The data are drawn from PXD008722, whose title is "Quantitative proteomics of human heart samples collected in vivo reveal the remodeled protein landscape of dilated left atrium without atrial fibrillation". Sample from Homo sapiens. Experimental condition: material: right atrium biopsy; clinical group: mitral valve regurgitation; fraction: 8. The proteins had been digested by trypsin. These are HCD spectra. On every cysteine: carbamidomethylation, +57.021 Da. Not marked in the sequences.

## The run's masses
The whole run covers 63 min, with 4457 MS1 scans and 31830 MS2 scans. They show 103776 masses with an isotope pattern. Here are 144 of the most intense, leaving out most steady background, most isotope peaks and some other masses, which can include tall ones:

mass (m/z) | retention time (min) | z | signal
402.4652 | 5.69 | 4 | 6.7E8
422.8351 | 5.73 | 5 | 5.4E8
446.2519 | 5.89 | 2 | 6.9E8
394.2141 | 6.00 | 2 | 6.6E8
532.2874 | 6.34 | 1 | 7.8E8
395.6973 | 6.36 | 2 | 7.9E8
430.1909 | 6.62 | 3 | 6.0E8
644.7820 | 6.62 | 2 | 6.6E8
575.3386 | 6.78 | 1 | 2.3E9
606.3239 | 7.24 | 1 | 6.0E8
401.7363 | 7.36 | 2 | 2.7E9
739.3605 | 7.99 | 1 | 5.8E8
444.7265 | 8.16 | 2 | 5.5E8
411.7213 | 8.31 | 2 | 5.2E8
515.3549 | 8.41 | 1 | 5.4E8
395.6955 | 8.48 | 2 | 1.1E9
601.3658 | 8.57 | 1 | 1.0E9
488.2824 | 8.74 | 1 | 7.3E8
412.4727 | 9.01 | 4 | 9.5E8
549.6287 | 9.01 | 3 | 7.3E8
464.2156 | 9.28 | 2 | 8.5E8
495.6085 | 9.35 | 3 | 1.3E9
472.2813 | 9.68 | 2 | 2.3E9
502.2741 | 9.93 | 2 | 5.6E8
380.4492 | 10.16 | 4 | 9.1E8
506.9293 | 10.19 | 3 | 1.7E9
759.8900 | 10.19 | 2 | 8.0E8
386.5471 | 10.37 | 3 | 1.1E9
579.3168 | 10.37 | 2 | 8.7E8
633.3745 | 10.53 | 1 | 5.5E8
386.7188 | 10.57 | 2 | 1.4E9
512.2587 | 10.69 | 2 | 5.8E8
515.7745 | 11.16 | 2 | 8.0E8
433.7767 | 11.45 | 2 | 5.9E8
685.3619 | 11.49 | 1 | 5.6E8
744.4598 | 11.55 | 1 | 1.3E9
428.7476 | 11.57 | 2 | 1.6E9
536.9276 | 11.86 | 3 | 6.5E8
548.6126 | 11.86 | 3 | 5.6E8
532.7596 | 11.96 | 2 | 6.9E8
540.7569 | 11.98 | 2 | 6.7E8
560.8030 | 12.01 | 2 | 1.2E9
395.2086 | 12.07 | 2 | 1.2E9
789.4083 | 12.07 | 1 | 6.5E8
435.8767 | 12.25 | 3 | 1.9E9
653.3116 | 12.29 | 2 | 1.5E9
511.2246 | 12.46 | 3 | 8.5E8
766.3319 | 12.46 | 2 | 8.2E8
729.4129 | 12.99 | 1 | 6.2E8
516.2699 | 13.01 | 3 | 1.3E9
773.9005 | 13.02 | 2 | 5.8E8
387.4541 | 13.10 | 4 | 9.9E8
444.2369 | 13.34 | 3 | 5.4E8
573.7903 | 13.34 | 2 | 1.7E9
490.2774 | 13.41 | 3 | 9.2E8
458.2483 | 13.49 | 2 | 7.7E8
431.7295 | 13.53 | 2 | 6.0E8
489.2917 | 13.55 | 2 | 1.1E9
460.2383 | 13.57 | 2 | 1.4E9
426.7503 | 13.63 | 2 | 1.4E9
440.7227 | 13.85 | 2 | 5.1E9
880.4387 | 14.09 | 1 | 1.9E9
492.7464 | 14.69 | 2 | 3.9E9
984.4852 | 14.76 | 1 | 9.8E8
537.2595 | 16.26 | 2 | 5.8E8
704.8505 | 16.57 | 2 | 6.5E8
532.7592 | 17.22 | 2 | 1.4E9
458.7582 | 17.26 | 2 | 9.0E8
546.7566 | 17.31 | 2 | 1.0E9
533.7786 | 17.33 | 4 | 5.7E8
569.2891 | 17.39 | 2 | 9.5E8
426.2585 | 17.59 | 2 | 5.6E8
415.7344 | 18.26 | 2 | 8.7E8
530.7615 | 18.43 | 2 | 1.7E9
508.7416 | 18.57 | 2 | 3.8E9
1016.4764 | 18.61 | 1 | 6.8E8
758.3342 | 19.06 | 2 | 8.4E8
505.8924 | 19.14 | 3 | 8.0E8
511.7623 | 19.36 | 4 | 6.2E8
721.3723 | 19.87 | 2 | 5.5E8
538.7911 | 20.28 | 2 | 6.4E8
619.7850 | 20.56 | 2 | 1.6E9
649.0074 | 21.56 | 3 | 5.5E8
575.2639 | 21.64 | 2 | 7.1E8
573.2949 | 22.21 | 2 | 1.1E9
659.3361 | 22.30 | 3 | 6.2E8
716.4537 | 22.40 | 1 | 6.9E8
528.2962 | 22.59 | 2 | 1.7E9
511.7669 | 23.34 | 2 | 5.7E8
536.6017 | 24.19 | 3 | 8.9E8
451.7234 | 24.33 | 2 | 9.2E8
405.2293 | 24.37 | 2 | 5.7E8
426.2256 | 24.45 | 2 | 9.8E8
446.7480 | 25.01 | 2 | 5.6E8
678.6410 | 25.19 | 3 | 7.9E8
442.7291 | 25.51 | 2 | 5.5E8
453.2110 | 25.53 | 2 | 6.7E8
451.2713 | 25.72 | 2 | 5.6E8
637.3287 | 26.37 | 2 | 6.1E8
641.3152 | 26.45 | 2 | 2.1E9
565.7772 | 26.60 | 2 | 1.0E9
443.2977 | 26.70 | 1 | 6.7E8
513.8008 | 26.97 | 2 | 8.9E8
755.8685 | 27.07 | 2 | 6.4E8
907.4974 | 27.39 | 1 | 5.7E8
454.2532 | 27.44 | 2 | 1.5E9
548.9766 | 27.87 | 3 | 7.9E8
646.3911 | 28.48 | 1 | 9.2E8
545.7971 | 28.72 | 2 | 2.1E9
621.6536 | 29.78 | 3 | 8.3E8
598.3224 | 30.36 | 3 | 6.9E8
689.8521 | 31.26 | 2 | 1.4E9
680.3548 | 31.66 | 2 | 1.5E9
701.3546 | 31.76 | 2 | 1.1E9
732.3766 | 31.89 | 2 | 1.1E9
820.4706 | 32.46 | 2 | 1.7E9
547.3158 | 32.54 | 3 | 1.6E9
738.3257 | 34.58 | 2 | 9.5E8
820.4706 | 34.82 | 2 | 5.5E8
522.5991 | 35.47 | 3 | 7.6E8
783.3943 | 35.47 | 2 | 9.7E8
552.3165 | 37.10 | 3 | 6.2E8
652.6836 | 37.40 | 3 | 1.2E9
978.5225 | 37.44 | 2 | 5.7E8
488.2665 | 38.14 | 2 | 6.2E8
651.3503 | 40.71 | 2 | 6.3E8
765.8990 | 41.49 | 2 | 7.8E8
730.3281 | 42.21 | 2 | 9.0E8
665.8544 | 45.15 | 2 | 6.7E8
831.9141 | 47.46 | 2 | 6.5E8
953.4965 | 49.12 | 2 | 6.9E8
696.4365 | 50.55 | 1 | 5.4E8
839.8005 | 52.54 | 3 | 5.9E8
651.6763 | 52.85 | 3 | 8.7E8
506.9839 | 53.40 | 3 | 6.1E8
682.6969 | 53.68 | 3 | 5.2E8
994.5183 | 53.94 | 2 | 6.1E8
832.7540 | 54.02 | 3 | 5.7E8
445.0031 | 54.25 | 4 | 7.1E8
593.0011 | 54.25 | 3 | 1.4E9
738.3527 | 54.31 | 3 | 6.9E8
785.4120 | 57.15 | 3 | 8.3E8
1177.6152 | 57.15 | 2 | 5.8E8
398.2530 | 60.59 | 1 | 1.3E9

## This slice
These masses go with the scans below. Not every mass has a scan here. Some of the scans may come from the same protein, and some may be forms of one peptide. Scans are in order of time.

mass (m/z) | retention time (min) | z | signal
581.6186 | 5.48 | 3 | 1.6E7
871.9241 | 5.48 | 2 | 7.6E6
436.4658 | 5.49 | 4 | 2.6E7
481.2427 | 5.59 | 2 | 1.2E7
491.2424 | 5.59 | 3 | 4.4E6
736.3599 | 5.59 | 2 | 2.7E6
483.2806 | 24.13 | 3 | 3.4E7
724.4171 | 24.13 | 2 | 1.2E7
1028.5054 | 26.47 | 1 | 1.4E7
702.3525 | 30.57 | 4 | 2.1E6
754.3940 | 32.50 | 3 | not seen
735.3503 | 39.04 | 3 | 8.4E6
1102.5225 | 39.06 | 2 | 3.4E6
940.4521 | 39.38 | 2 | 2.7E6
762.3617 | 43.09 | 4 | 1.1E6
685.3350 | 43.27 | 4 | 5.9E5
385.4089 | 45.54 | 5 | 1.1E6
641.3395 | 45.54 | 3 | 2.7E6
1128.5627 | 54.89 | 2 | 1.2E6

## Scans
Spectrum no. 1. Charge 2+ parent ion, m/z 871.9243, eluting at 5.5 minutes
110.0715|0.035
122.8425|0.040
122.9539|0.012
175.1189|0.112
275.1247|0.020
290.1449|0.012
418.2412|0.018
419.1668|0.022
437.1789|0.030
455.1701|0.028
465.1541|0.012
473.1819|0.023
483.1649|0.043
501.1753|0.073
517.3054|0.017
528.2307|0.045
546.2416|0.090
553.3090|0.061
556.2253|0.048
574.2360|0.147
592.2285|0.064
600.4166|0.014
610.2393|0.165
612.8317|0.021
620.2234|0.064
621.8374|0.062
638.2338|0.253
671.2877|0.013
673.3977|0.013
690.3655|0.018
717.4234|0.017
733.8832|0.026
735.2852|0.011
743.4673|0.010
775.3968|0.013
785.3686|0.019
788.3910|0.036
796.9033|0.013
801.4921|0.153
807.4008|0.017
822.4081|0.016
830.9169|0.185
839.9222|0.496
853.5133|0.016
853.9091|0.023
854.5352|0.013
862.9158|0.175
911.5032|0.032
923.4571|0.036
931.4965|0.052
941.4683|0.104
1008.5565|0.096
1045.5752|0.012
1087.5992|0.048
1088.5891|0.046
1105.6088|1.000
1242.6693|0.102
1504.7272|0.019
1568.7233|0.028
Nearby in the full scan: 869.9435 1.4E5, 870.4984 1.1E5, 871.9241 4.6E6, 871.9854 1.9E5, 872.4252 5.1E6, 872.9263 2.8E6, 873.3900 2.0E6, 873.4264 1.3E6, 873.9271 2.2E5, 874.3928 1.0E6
First choice: EM[Oxidation]SHHPPGHTVVKDR 99%
Assignments: y1 at 175.1189, y2 at 290.1449, y3 at 418.2412, y4 at 517.3054, y6 at 717.4234, y8 at 911.5032, y9 at 1008.5565, y10 at 1105.6088, y10++ at 553.3090, y11 at 1242.6693, y11++ at 621.8374, y12++ at 690.3655, y13++ at 733.8832, y14++ at 807.4008, b4 at 501.1753, b5 at 638.2338, b6 at 735.2852, b14 at 1568.7233, y10-H2O at 1087.5992, y10-NH3 at 1088.5891, y11-H2O++ at 612.8317, y14-CH4SO++ at 775.3968, b4-CH4SO at 437.1789, b4-H2O at 483.1649, b5-CH4SO at 574.2360, b5-H2O at 620.2234, b6-CH4SO at 671.2877, b14-CH4SO at 1504.7272, a4 at 473.1819, a5 at 610.2393, p-CH4SO++ at 839.9222, p-H2O++ at 862.9158, internal HH at 275.1247, imm H at 110.0715

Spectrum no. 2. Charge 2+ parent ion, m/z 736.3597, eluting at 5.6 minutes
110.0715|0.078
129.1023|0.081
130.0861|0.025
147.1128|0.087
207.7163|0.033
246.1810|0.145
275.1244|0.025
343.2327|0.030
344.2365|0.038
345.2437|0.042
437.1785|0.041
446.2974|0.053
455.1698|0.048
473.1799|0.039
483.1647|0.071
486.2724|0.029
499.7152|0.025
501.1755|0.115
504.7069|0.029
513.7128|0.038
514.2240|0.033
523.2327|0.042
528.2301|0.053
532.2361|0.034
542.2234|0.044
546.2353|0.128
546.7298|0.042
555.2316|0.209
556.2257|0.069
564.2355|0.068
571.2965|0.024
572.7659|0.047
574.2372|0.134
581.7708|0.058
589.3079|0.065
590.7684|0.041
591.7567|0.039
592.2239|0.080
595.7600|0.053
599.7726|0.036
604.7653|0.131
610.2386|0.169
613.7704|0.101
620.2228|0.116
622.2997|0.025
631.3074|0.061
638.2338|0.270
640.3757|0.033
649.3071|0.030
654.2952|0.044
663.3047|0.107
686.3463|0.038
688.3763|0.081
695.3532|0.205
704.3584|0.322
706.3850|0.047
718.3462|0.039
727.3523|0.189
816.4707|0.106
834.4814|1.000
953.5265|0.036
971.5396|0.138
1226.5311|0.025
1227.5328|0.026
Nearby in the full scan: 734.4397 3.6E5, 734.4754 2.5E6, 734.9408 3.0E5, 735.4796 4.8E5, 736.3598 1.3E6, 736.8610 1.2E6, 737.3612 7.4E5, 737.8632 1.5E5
Against scan 1, this peptide measures about 271.13 Da lighter. Recurring here: that scan's b4 and b5. Moved by the same mass: scan 1's y3 to 147.1128 (y1 here), y4 to 246.1810 (y2 here), y6 to 446.2974 (y4 here), y8 to 640.3757 (y6 here), y10 to 834.4814 (y8 here).
First choice: EM[Oxidation]SHHPPGHTVVK 99%
Assignments: y1 at 147.1128, y2 at 246.1810, y4 at 446.2974, y6 at 640.3757, y8 at 834.4814, y9 at 971.5396, y9++ at 486.2724, b4 at 501.1755, b5 at 638.2338, b9++ at 513.7128, b10++ at 564.2355, b11 at 1226.5311, b11++ at 613.7704, b12++ at 663.3047, y1-H2O at 129.1023, y1-NH3 at 130.0861, y8-H2O at 816.4707, y9-H2O at 953.5265, y11-H2O++ at 589.3079, b4-CH4SO at 437.1785, b4-H2O at 483.1647, b5-CH4SO at 574.2372, b5-H2O at 620.2228, b9-H2O++ at 504.7069, b10-H2O++ at 555.2316, b11-H2O++ at 604.7653, b12-H2O++ at 654.2952, a4 at 473.1799, a5 at 610.2386, p-CH4SO++ at 704.3584, p-H2O++ at 727.3523, internal HH at 275.1244, imm H at 110.0715, b11 M+1 at 1227.5328

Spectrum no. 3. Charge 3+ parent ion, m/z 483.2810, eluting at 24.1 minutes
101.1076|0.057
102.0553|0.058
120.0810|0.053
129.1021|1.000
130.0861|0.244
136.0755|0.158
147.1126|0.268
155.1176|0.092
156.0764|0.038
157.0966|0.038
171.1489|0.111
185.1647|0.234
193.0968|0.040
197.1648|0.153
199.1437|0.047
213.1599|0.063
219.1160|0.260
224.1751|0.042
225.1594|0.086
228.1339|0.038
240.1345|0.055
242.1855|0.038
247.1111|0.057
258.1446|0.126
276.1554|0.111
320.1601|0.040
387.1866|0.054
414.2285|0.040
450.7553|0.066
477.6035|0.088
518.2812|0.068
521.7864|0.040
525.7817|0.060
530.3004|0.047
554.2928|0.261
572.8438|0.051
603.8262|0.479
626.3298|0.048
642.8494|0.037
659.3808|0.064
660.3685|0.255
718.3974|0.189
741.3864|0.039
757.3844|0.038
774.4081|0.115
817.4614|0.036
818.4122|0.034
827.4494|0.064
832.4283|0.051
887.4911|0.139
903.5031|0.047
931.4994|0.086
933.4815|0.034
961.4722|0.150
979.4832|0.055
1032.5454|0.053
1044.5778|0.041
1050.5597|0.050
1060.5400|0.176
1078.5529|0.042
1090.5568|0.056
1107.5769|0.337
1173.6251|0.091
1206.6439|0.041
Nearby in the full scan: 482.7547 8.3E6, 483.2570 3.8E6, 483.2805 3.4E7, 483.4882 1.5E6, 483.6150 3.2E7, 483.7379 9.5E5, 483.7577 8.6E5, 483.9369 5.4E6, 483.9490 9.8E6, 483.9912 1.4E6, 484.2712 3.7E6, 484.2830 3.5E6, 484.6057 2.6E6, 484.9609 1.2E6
First choice: KLVGYLDRNLEK 99%
Assignments: y1 at 147.1126, y2 at 276.1554, y5 at 659.3808, y6 at 774.4081, y7 at 887.4911, y8 at 1050.5597, y8++ at 525.7817, y9 at 1107.5769, y9++ at 554.2928, y10 at 1206.6439, y10++ at 603.8262, y11++ at 660.3685, b2 at 242.1855, b9++ at 530.3004, y1-H2O at 129.1021, y1-NH3 at 130.0861, y2-H2O at 258.1446, y6-NH3 at 757.3844, y8-H2O at 1032.5454, y9-NH3 at 1090.5568, b2-H2O at 224.1751, b2-NH3 at 225.1594, b9-NH3++ at 521.7864, b11-NH3++ at 642.8494, a1 at 101.1076, p-NH3+++ at 477.6035, internal VG at 157.0966, internal LV-CO at 185.1647, internal LV at 213.1599, internal NL at 228.1339, internal VGY at 320.1601, imm E at 102.0553, imm Y at 136.0755

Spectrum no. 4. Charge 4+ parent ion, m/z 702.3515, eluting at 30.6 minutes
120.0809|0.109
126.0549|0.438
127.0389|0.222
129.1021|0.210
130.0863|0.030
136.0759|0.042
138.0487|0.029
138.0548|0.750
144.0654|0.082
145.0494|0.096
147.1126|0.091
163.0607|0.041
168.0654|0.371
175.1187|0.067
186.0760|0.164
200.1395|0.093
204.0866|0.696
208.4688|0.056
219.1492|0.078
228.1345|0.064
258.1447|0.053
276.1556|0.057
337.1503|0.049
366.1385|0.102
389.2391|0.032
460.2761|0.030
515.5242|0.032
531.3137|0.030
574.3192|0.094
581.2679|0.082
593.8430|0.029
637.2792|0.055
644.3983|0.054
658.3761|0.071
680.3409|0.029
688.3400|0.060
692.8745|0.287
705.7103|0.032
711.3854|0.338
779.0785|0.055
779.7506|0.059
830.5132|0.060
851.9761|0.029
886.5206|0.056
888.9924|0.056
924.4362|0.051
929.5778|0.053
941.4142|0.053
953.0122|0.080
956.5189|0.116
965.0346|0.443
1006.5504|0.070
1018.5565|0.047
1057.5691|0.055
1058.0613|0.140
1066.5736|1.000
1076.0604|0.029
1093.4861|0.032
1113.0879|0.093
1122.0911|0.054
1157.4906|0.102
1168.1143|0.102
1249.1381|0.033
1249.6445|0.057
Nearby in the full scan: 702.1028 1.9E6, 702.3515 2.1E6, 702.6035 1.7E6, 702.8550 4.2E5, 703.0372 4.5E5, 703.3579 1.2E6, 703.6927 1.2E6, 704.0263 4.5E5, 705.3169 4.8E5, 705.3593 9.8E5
First choice: NLEKN[Glycan:HexNAc2Hex2Fuc1]STKQEILAALEK isolated at M+1 90%
Assignments: y1 at 147.1126, y2 at 276.1556, y3 at 389.2391, y4 at 460.2761, y5 at 531.3137, y6 at 644.3983, y8 at 886.5206, b2 at 228.1345, y1-H2O at 129.1021, y1-NH3 at 130.0863, y2-H2O at 258.1447, a2 at 200.1395, HexNAc fragment at 138.0548, HexNAc fragment at 144.0654, HexNAc-2H2O at 168.0654, HexNAc-H2O at 186.0760, HexNAc at 204.0866, HexHexNAc at 366.1385, Y1+++ at 711.3854, Y2+++ at 779.0785, Y0++ at 965.0346, Y1++ at 1066.5736, Y2++ at 1168.1143, Y3++ at 1249.1381, Y3++ M+1 at 1249.6445

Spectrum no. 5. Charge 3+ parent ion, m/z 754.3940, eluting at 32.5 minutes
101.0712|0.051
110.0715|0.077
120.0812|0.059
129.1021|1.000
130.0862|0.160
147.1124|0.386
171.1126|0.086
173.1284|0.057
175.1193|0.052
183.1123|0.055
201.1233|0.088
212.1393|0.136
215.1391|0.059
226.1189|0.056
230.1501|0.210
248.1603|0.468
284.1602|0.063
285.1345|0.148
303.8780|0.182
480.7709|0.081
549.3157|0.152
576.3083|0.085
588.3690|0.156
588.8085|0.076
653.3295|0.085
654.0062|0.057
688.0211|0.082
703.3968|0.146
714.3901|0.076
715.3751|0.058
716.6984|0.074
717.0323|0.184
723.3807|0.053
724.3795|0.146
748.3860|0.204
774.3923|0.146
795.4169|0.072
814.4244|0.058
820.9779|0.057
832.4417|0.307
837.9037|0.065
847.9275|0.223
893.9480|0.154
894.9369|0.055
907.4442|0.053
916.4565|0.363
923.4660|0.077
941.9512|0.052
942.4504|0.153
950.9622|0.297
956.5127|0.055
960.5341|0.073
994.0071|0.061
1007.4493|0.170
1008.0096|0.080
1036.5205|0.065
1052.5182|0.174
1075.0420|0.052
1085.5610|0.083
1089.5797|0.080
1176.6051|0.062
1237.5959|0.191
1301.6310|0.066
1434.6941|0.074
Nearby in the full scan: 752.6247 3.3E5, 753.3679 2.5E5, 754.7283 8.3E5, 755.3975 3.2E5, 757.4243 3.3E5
First choice: LSTKHFLEESEKEDLNITK 99%
Assignments: y1 at 147.1124, y2 at 248.1603, y5 at 588.3690, y6 at 703.3968, y7 at 832.4417, y8 at 960.5341, y8++ at 480.7709, y9 at 1089.5797, y10 at 1176.6051, y10++ at 588.8085, y11++ at 653.3295, y12 at 1434.6941, y13++ at 774.3923, y14++ at 847.9275, y15++ at 916.4565, y16+++ at 654.0062, y18+++ at 716.6984, b2 at 201.1233, b6 at 714.3901, b8 at 956.5127, b9 at 1085.5610, b11 at 1301.6310, b12++ at 715.3751, b15++ at 893.9480, b16++ at 950.9622, y1-H2O at 129.1021, y1-NH3 at 130.0862, y2-H2O at 230.1501, y7-H2O at 814.4244, y15-H2O++ at 907.4442, b2-H2O at 183.1123, b3-H2O at 284.1602, b5-H2O at 549.3157, b16-NH3++ at 942.4504, a2 at 173.1284, p-H2O+++ at 748.3860, internal IT at 215.1391, internal HF at 285.1345, imm H at 110.0715, imm F at 120.0812, y18+++ M+1 at 717.0323

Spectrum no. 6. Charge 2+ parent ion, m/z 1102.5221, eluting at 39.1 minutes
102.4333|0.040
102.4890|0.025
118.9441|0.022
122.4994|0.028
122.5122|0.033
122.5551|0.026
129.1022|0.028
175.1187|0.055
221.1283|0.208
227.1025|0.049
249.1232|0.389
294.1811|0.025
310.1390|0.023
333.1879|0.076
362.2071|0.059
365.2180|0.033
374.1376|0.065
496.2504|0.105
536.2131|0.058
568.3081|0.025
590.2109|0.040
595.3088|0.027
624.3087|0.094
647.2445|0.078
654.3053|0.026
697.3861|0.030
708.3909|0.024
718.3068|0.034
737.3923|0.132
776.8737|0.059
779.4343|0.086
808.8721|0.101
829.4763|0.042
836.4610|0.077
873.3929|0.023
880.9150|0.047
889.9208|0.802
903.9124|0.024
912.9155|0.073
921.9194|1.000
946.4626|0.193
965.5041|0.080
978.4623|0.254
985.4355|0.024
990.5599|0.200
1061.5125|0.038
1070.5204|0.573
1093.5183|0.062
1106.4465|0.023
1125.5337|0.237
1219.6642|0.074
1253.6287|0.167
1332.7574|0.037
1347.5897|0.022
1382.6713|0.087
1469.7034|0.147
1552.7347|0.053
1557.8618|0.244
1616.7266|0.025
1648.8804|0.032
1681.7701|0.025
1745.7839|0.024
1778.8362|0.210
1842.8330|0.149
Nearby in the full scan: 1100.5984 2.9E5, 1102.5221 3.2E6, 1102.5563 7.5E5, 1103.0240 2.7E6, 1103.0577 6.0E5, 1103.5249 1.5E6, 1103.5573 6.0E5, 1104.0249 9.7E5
First choice: TFLPEM[Oxidation]SEKCEVLQYSAR 99%
Assignments: y1 at 175.1187, y3 at 333.1879, y4 at 496.2504, y5 at 624.3087, y6 at 737.3923, y7 at 836.4610, y8 at 965.5041, y9 at 1125.5337, y10 at 1253.6287, y11 at 1382.6713, y12 at 1469.7034, y13 at 1616.7266, y13++ at 808.8721, y14 at 1745.7839, y14++ at 873.3929, y15 at 1842.8330, y15++ at 921.9194, y16++ at 978.4623, b2 at 249.1232, b3 at 362.2071, y13-CH4SO at 1552.7347, y13-CH4SO++ at 776.8737, y15-CH4SO at 1778.8362, y15-CH4SO++ at 889.9208, y15-H2O++ at 912.9155, y16-CH4SO++ at 946.4626, a2 at 221.1283, p-CH4SO++ at 1070.5204, p-H2O++ at 1093.5183, internal PE at 227.1025, internal PEM[Oxidation] at 374.1376, internal PEM[Oxidation]SE at 590.2109, internal PEM[Oxidation]SEK at 718.3068
Likely also present: MADSGGQPQLTQPGKLTEAFK, 2+, precursor 1102.56. Ions: y2 at 294.1811, y3 at 365.2180, y5 at 595.3088, b7 at 647.2445, y6 at 708.3909, b10 at 985.4355, y9 at 990.5599, y11 at 1219.6642, y12 at 1332.7574, y14 at 1557.8618

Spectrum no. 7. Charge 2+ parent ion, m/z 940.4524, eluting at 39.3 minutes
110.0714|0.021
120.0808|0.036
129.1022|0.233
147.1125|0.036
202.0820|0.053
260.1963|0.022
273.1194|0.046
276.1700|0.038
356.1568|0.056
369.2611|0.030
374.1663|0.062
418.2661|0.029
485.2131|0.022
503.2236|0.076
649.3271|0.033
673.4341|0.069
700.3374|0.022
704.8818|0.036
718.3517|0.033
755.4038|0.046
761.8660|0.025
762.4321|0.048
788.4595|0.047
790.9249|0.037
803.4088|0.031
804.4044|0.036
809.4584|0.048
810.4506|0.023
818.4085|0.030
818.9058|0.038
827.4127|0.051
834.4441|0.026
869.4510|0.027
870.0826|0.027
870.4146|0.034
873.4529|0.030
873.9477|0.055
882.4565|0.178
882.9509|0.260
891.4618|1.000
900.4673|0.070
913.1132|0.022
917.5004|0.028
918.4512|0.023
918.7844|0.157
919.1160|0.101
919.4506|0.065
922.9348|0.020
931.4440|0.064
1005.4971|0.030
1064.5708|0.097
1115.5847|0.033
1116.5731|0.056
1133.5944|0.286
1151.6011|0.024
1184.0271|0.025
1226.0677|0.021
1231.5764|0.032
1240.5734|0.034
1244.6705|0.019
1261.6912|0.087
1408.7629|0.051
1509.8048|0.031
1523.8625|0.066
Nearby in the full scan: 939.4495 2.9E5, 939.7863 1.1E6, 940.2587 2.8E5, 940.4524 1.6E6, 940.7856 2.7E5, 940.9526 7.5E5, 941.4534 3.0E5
First choice: NSATFKS[Phospho]FEDRVGTIK 99%
Assignments: y1 at 147.1125, y2 at 260.1963, y4 at 418.2661, y6 at 673.4341, y7 at 788.4595, y8 at 917.5004, y9 at 1064.5708, y10 at 1231.5764, b2 at 202.0820, b3 at 273.1194, b4 at 374.1663, b6 at 649.3271, y1-H2O at 129.1022, y8-NH3 at 900.4673, y10-H3PO4 at 1133.5944, y11-H3PO4 at 1261.6912, y12-H3PO4 at 1408.7629, y12-H3PO4++ at 704.8818, y13-H3PO4 at 1509.8048, y13-H3PO4++ at 755.4038, y14-H3PO4++ at 790.9249, y15-H3PO4++ at 834.4441, b4-H2O at 356.1568, b5-H2O at 503.2236, b7-H3PO4 at 718.3517, b14-H3PO4++ at 761.8660, b15-H3PO4++ at 818.4085, p-H3PO4++ at 891.4618, p-H2O++ at 931.4440, internal FK at 276.1700, imm F at 120.0808, b15-H3PO4++ M+1 at 818.9058

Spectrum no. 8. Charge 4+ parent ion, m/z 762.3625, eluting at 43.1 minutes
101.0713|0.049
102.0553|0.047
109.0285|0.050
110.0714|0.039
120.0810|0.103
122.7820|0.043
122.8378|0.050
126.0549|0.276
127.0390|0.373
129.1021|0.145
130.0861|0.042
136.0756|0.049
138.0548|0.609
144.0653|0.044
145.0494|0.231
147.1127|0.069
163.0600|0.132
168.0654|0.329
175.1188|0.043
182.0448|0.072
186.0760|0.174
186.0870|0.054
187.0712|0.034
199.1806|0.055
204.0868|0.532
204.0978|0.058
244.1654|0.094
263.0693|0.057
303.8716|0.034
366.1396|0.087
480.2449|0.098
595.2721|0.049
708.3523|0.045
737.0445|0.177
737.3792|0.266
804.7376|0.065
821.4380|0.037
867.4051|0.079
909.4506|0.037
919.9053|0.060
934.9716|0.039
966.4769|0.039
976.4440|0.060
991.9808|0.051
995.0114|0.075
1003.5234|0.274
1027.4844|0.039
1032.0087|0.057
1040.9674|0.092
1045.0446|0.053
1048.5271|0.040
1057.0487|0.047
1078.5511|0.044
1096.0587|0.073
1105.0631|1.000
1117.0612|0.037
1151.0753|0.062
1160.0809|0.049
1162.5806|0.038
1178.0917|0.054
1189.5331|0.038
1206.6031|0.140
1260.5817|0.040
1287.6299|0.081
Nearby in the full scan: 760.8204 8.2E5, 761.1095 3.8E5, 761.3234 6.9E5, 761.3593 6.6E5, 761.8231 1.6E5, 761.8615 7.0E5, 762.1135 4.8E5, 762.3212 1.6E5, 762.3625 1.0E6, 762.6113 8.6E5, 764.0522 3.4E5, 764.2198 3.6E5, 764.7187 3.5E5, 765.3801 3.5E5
First choice: LIDNN[Glycan:HexNAc2Hex3Fuc1]KTEKEILDAFDK isolated at M+2 90%
Assignments: y1 at 147.1127, y4 at 480.2449, y5 at 595.2721, y6 at 708.3523, y7 at 821.4380, y1-H2O at 129.1021, y1-NH3 at 130.0861, a2 at 199.1806, HexNAc fragment at 138.0548, HexNAc fragment at 144.0653, HexNAc-2H2O at 168.0654, HexNAc-H2O at 186.0760, HexNAc at 204.0868, HexHexNAc at 366.1396, Y1+++ at 737.0445, Y2+++ at 804.7376, Y0++ at 1003.5234, Y1++ at 1105.0631, Y1+Fuc++ at 1178.0917, Y2++ at 1206.6031, Y3++ at 1287.6299, internal DA at 187.0712, imm E at 102.0553, imm F at 120.0810, Y1+++ M+1 at 737.3792

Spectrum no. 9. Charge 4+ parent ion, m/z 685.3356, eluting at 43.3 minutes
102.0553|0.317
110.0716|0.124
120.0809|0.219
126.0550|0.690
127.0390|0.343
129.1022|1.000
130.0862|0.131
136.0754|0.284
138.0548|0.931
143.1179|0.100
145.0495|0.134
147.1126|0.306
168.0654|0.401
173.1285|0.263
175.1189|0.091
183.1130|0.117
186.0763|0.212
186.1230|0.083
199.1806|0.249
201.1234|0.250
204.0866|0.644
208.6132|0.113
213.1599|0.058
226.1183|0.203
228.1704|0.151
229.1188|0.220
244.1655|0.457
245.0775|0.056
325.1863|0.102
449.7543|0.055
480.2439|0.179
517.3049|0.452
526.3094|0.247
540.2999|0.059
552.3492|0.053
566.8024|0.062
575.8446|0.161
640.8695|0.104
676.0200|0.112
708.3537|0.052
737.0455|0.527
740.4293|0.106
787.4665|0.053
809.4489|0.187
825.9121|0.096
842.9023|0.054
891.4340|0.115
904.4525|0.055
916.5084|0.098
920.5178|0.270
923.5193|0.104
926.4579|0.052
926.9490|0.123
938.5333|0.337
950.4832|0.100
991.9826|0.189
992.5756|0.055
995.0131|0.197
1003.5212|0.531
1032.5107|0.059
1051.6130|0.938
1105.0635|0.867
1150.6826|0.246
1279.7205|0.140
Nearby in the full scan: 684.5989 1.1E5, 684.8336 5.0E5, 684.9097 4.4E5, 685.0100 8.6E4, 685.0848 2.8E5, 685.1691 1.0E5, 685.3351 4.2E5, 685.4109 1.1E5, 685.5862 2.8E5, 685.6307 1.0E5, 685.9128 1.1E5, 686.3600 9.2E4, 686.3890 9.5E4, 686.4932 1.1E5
First choice: LIDNN[Glycan:HexNAc2Hex2]KTEKEILDAFDK isolated at M+2 90%
Assignments: y1 at 147.1126, y4 at 480.2439, y6 at 708.3537, y8 at 950.4832, y1-H2O at 129.1022, y1-NH3 at 130.0862, a2 at 199.1806, HexNAc fragment at 138.0548, HexNAc-2H2O at 168.0654, HexNAc-H2O at 186.0763, HexNAc at 204.0866, Y1+++ at 737.0455, Y0++ at 1003.5212, Y1++ at 1105.0635, imm E at 102.0553, imm F at 120.0809

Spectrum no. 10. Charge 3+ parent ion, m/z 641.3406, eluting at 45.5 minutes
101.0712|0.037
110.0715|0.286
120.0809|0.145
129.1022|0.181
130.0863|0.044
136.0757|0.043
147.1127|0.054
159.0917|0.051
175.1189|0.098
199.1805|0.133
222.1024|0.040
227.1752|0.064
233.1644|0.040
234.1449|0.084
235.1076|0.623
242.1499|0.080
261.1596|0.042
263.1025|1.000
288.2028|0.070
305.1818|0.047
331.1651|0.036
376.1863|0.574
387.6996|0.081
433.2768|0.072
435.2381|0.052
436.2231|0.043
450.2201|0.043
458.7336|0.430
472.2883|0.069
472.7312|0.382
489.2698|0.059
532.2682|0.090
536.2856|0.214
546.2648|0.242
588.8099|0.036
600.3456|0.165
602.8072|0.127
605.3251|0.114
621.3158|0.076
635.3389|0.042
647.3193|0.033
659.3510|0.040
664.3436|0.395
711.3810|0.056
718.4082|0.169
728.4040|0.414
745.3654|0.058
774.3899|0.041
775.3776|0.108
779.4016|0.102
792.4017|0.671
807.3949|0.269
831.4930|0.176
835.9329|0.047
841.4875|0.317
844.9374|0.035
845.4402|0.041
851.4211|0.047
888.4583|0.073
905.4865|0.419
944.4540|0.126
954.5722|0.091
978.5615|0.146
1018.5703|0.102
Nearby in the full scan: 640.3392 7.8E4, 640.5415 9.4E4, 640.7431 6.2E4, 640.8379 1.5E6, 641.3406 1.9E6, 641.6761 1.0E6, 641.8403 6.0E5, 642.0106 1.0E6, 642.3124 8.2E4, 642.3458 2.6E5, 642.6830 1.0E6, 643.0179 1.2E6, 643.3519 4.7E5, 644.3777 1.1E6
First choice: LRYGMWHFLLGDKASK 99%
Assignments: y1 at 147.1127, y2 at 234.1449, y3 at 305.1818, y4 at 433.2768, y6 at 605.3251, y7 at 718.4082, y8 at 831.4930, y9 at 978.5615, b5 at 621.3158, b6 at 807.3949, b7 at 944.4540, b7++ at 472.7312, b8++ at 546.2648, b9++ at 602.8072, b10++ at 659.3510, b14++ at 844.9374, b15++ at 888.4583, y1-H2O at 129.1022, y1-NH3 at 130.0863, b14-H2O++ at 835.9329, a6 at 779.4016, p-H2O+++ at 635.3389, imm H at 110.0715, imm F at 120.0809, imm Y at 136.0757, imm W at 159.0917, b14++ M+1 at 845.4402
Likely also present: DFLLQQTM[Oxidation]LR, 2+, precursor 640.84. Ions: y1 at 175.1189, b2 at 263.1025, y2 at 288.2028, b3 at 376.1863, y3 at 435.2381, b4 at 489.2698, y4 at 536.2856, y5 at 664.3436, y6 at 792.4017, y7 at 905.4865, y8 at 1018.5703

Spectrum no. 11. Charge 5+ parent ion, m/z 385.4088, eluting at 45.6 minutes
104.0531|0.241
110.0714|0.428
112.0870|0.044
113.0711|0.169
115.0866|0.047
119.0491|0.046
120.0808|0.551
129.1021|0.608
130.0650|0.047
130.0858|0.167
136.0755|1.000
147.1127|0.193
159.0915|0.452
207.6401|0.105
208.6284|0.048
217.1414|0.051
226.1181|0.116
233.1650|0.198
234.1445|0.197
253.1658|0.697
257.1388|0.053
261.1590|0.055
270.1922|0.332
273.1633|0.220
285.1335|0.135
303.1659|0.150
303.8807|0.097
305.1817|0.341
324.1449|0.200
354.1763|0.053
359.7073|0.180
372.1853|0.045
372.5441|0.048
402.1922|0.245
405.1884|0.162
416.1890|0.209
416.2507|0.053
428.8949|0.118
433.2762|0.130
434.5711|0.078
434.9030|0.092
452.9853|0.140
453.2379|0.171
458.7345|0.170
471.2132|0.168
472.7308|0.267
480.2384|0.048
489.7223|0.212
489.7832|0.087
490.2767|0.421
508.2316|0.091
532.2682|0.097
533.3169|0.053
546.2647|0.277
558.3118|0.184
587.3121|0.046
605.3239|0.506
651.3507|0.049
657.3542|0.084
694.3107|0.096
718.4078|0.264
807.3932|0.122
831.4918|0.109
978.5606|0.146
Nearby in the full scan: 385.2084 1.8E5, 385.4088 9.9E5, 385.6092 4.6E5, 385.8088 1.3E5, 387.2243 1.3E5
First choice: LRYGMWHFLLGDKASK isolated at M+1 99%
Assignments: y1 at 147.1127, y2 at 234.1445, y3 at 305.1817, y4 at 433.2762, y4++ at 217.1414, y6 at 605.3239, y6++ at 303.1659, y7 at 718.4078, y7++ at 359.7073, y8 at 831.4918, y8++ at 416.2507, y9 at 978.5606, y9++ at 489.7832, y10++ at 558.3118, y10+++ at 372.5441, y11++ at 651.3507, y11+++ at 434.5711, b2 at 270.1922, b4 at 490.2767, b6 at 807.3932, b7++ at 472.7308, b8++ at 546.2647, y1-H2O at 129.1021, y1-NH3 at 130.0858, y4-NH3++ at 208.6284, y6-H2O at 587.3121, b2-NH3 at 253.1658, internal FL-CO at 233.1650, internal HF-CO at 257.1388, internal FL at 261.1590, internal HF at 285.1335, internal WH at 324.1449, internal GDKA at 372.1853, internal WHF at 471.2132, internal RYGM at 508.2316, imm M at 104.0531, imm H at 110.0714, imm R-NH3 at 112.0870, imm F at 120.0808, imm Y at 136.0755, imm W at 159.0915, y11+++ M+1 at 434.9030

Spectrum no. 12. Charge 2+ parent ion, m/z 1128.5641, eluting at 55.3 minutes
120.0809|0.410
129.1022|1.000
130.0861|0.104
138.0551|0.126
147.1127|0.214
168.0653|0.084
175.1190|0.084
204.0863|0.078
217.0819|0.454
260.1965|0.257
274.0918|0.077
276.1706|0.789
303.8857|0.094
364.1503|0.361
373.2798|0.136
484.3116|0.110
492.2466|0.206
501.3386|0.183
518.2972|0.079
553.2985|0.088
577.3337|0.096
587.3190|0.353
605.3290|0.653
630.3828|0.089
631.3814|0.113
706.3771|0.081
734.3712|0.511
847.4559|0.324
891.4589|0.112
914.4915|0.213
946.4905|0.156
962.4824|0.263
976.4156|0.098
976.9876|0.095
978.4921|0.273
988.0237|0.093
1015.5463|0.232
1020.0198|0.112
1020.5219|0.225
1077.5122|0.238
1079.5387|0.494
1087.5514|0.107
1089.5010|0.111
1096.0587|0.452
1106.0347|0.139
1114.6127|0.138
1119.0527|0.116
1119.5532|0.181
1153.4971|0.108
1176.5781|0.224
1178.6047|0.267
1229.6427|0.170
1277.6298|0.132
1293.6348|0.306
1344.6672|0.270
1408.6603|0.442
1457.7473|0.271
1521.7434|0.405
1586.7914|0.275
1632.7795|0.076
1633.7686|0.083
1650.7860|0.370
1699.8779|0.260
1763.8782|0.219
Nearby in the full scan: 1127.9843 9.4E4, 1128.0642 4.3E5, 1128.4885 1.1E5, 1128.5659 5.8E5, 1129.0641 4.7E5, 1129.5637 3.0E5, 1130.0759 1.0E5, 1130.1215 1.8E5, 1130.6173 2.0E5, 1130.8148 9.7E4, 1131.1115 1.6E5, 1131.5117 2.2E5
First choice: no confident match

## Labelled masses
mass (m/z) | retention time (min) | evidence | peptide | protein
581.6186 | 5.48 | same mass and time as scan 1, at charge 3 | EM[Oxidation]SHHPPGHTVVKDR | HRC
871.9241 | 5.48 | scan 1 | EM[Oxidation]SHHPPGHTVVKDR | HRC
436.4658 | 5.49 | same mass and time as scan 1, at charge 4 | EM[Oxidation]SHHPPGHTVVKDR | HRC
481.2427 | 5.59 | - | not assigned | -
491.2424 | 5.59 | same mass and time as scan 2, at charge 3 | EM[Oxidation]SHHPPGHTVVK | HRC
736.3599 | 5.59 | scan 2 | EM[Oxidation]SHHPPGHTVVK | HRC
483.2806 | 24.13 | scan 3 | KLVGYLDRNLEK | PSAP
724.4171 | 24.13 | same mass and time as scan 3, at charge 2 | KLVGYLDRNLEK | PSAP
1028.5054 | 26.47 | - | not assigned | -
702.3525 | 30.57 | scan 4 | NLEKN[Glycan:HexNAc2Hex2Fuc1]STKQEILAALEK isolated at M+1 | PSAP
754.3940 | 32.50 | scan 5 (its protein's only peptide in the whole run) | LSTKHFLEESEKEDLNITK | OMA1 (rests on one peptide)
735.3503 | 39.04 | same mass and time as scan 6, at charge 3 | TFLPEM[Oxidation]SEKCEVLQYSAR | NDUFA10
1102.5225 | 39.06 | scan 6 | TFLPEM[Oxidation]SEKCEVLQYSAR | NDUFA10
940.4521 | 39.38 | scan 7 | NSATFKS[Phospho]FEDRVGTIK | TPD52L2
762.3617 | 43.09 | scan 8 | LIDNN[Glycan:HexNAc2Hex3Fuc1]KTEKEILDAFDK isolated at M+2 | PSAP
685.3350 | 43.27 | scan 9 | LIDNN[Glycan:HexNAc2Hex2]KTEKEILDAFDK isolated at M+2 | PSAP
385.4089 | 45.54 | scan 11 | LRYGMWHFLLGDKASK isolated at M+1 | NDUFA10
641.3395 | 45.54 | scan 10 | LRYGMWHFLLGDKASK | NDUFA10
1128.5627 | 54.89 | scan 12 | not assigned | -

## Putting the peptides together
- Scans 1 and 2: 2 peptides of Sarcoplasmic reticulum histidine-rich calcium-binding protein (HRC, P23327). These scans cover residues 460-474 of its 699 residues.
- Scans 3, 4, 8 and 9: 3 peptides of Prosaposin (PSAP, P07602). These scans cover residues 328-344 and 414-438 of its 524 residues.
- Scans 6, 10 and 11: 2 peptides of NADH dehydrogenase [ubiquinone] 1 alpha subcomplex subunit 10, mitochondrial (NDUFA10, O95299). These scans cover residues 36-51 and 244-261 of its 355 residues.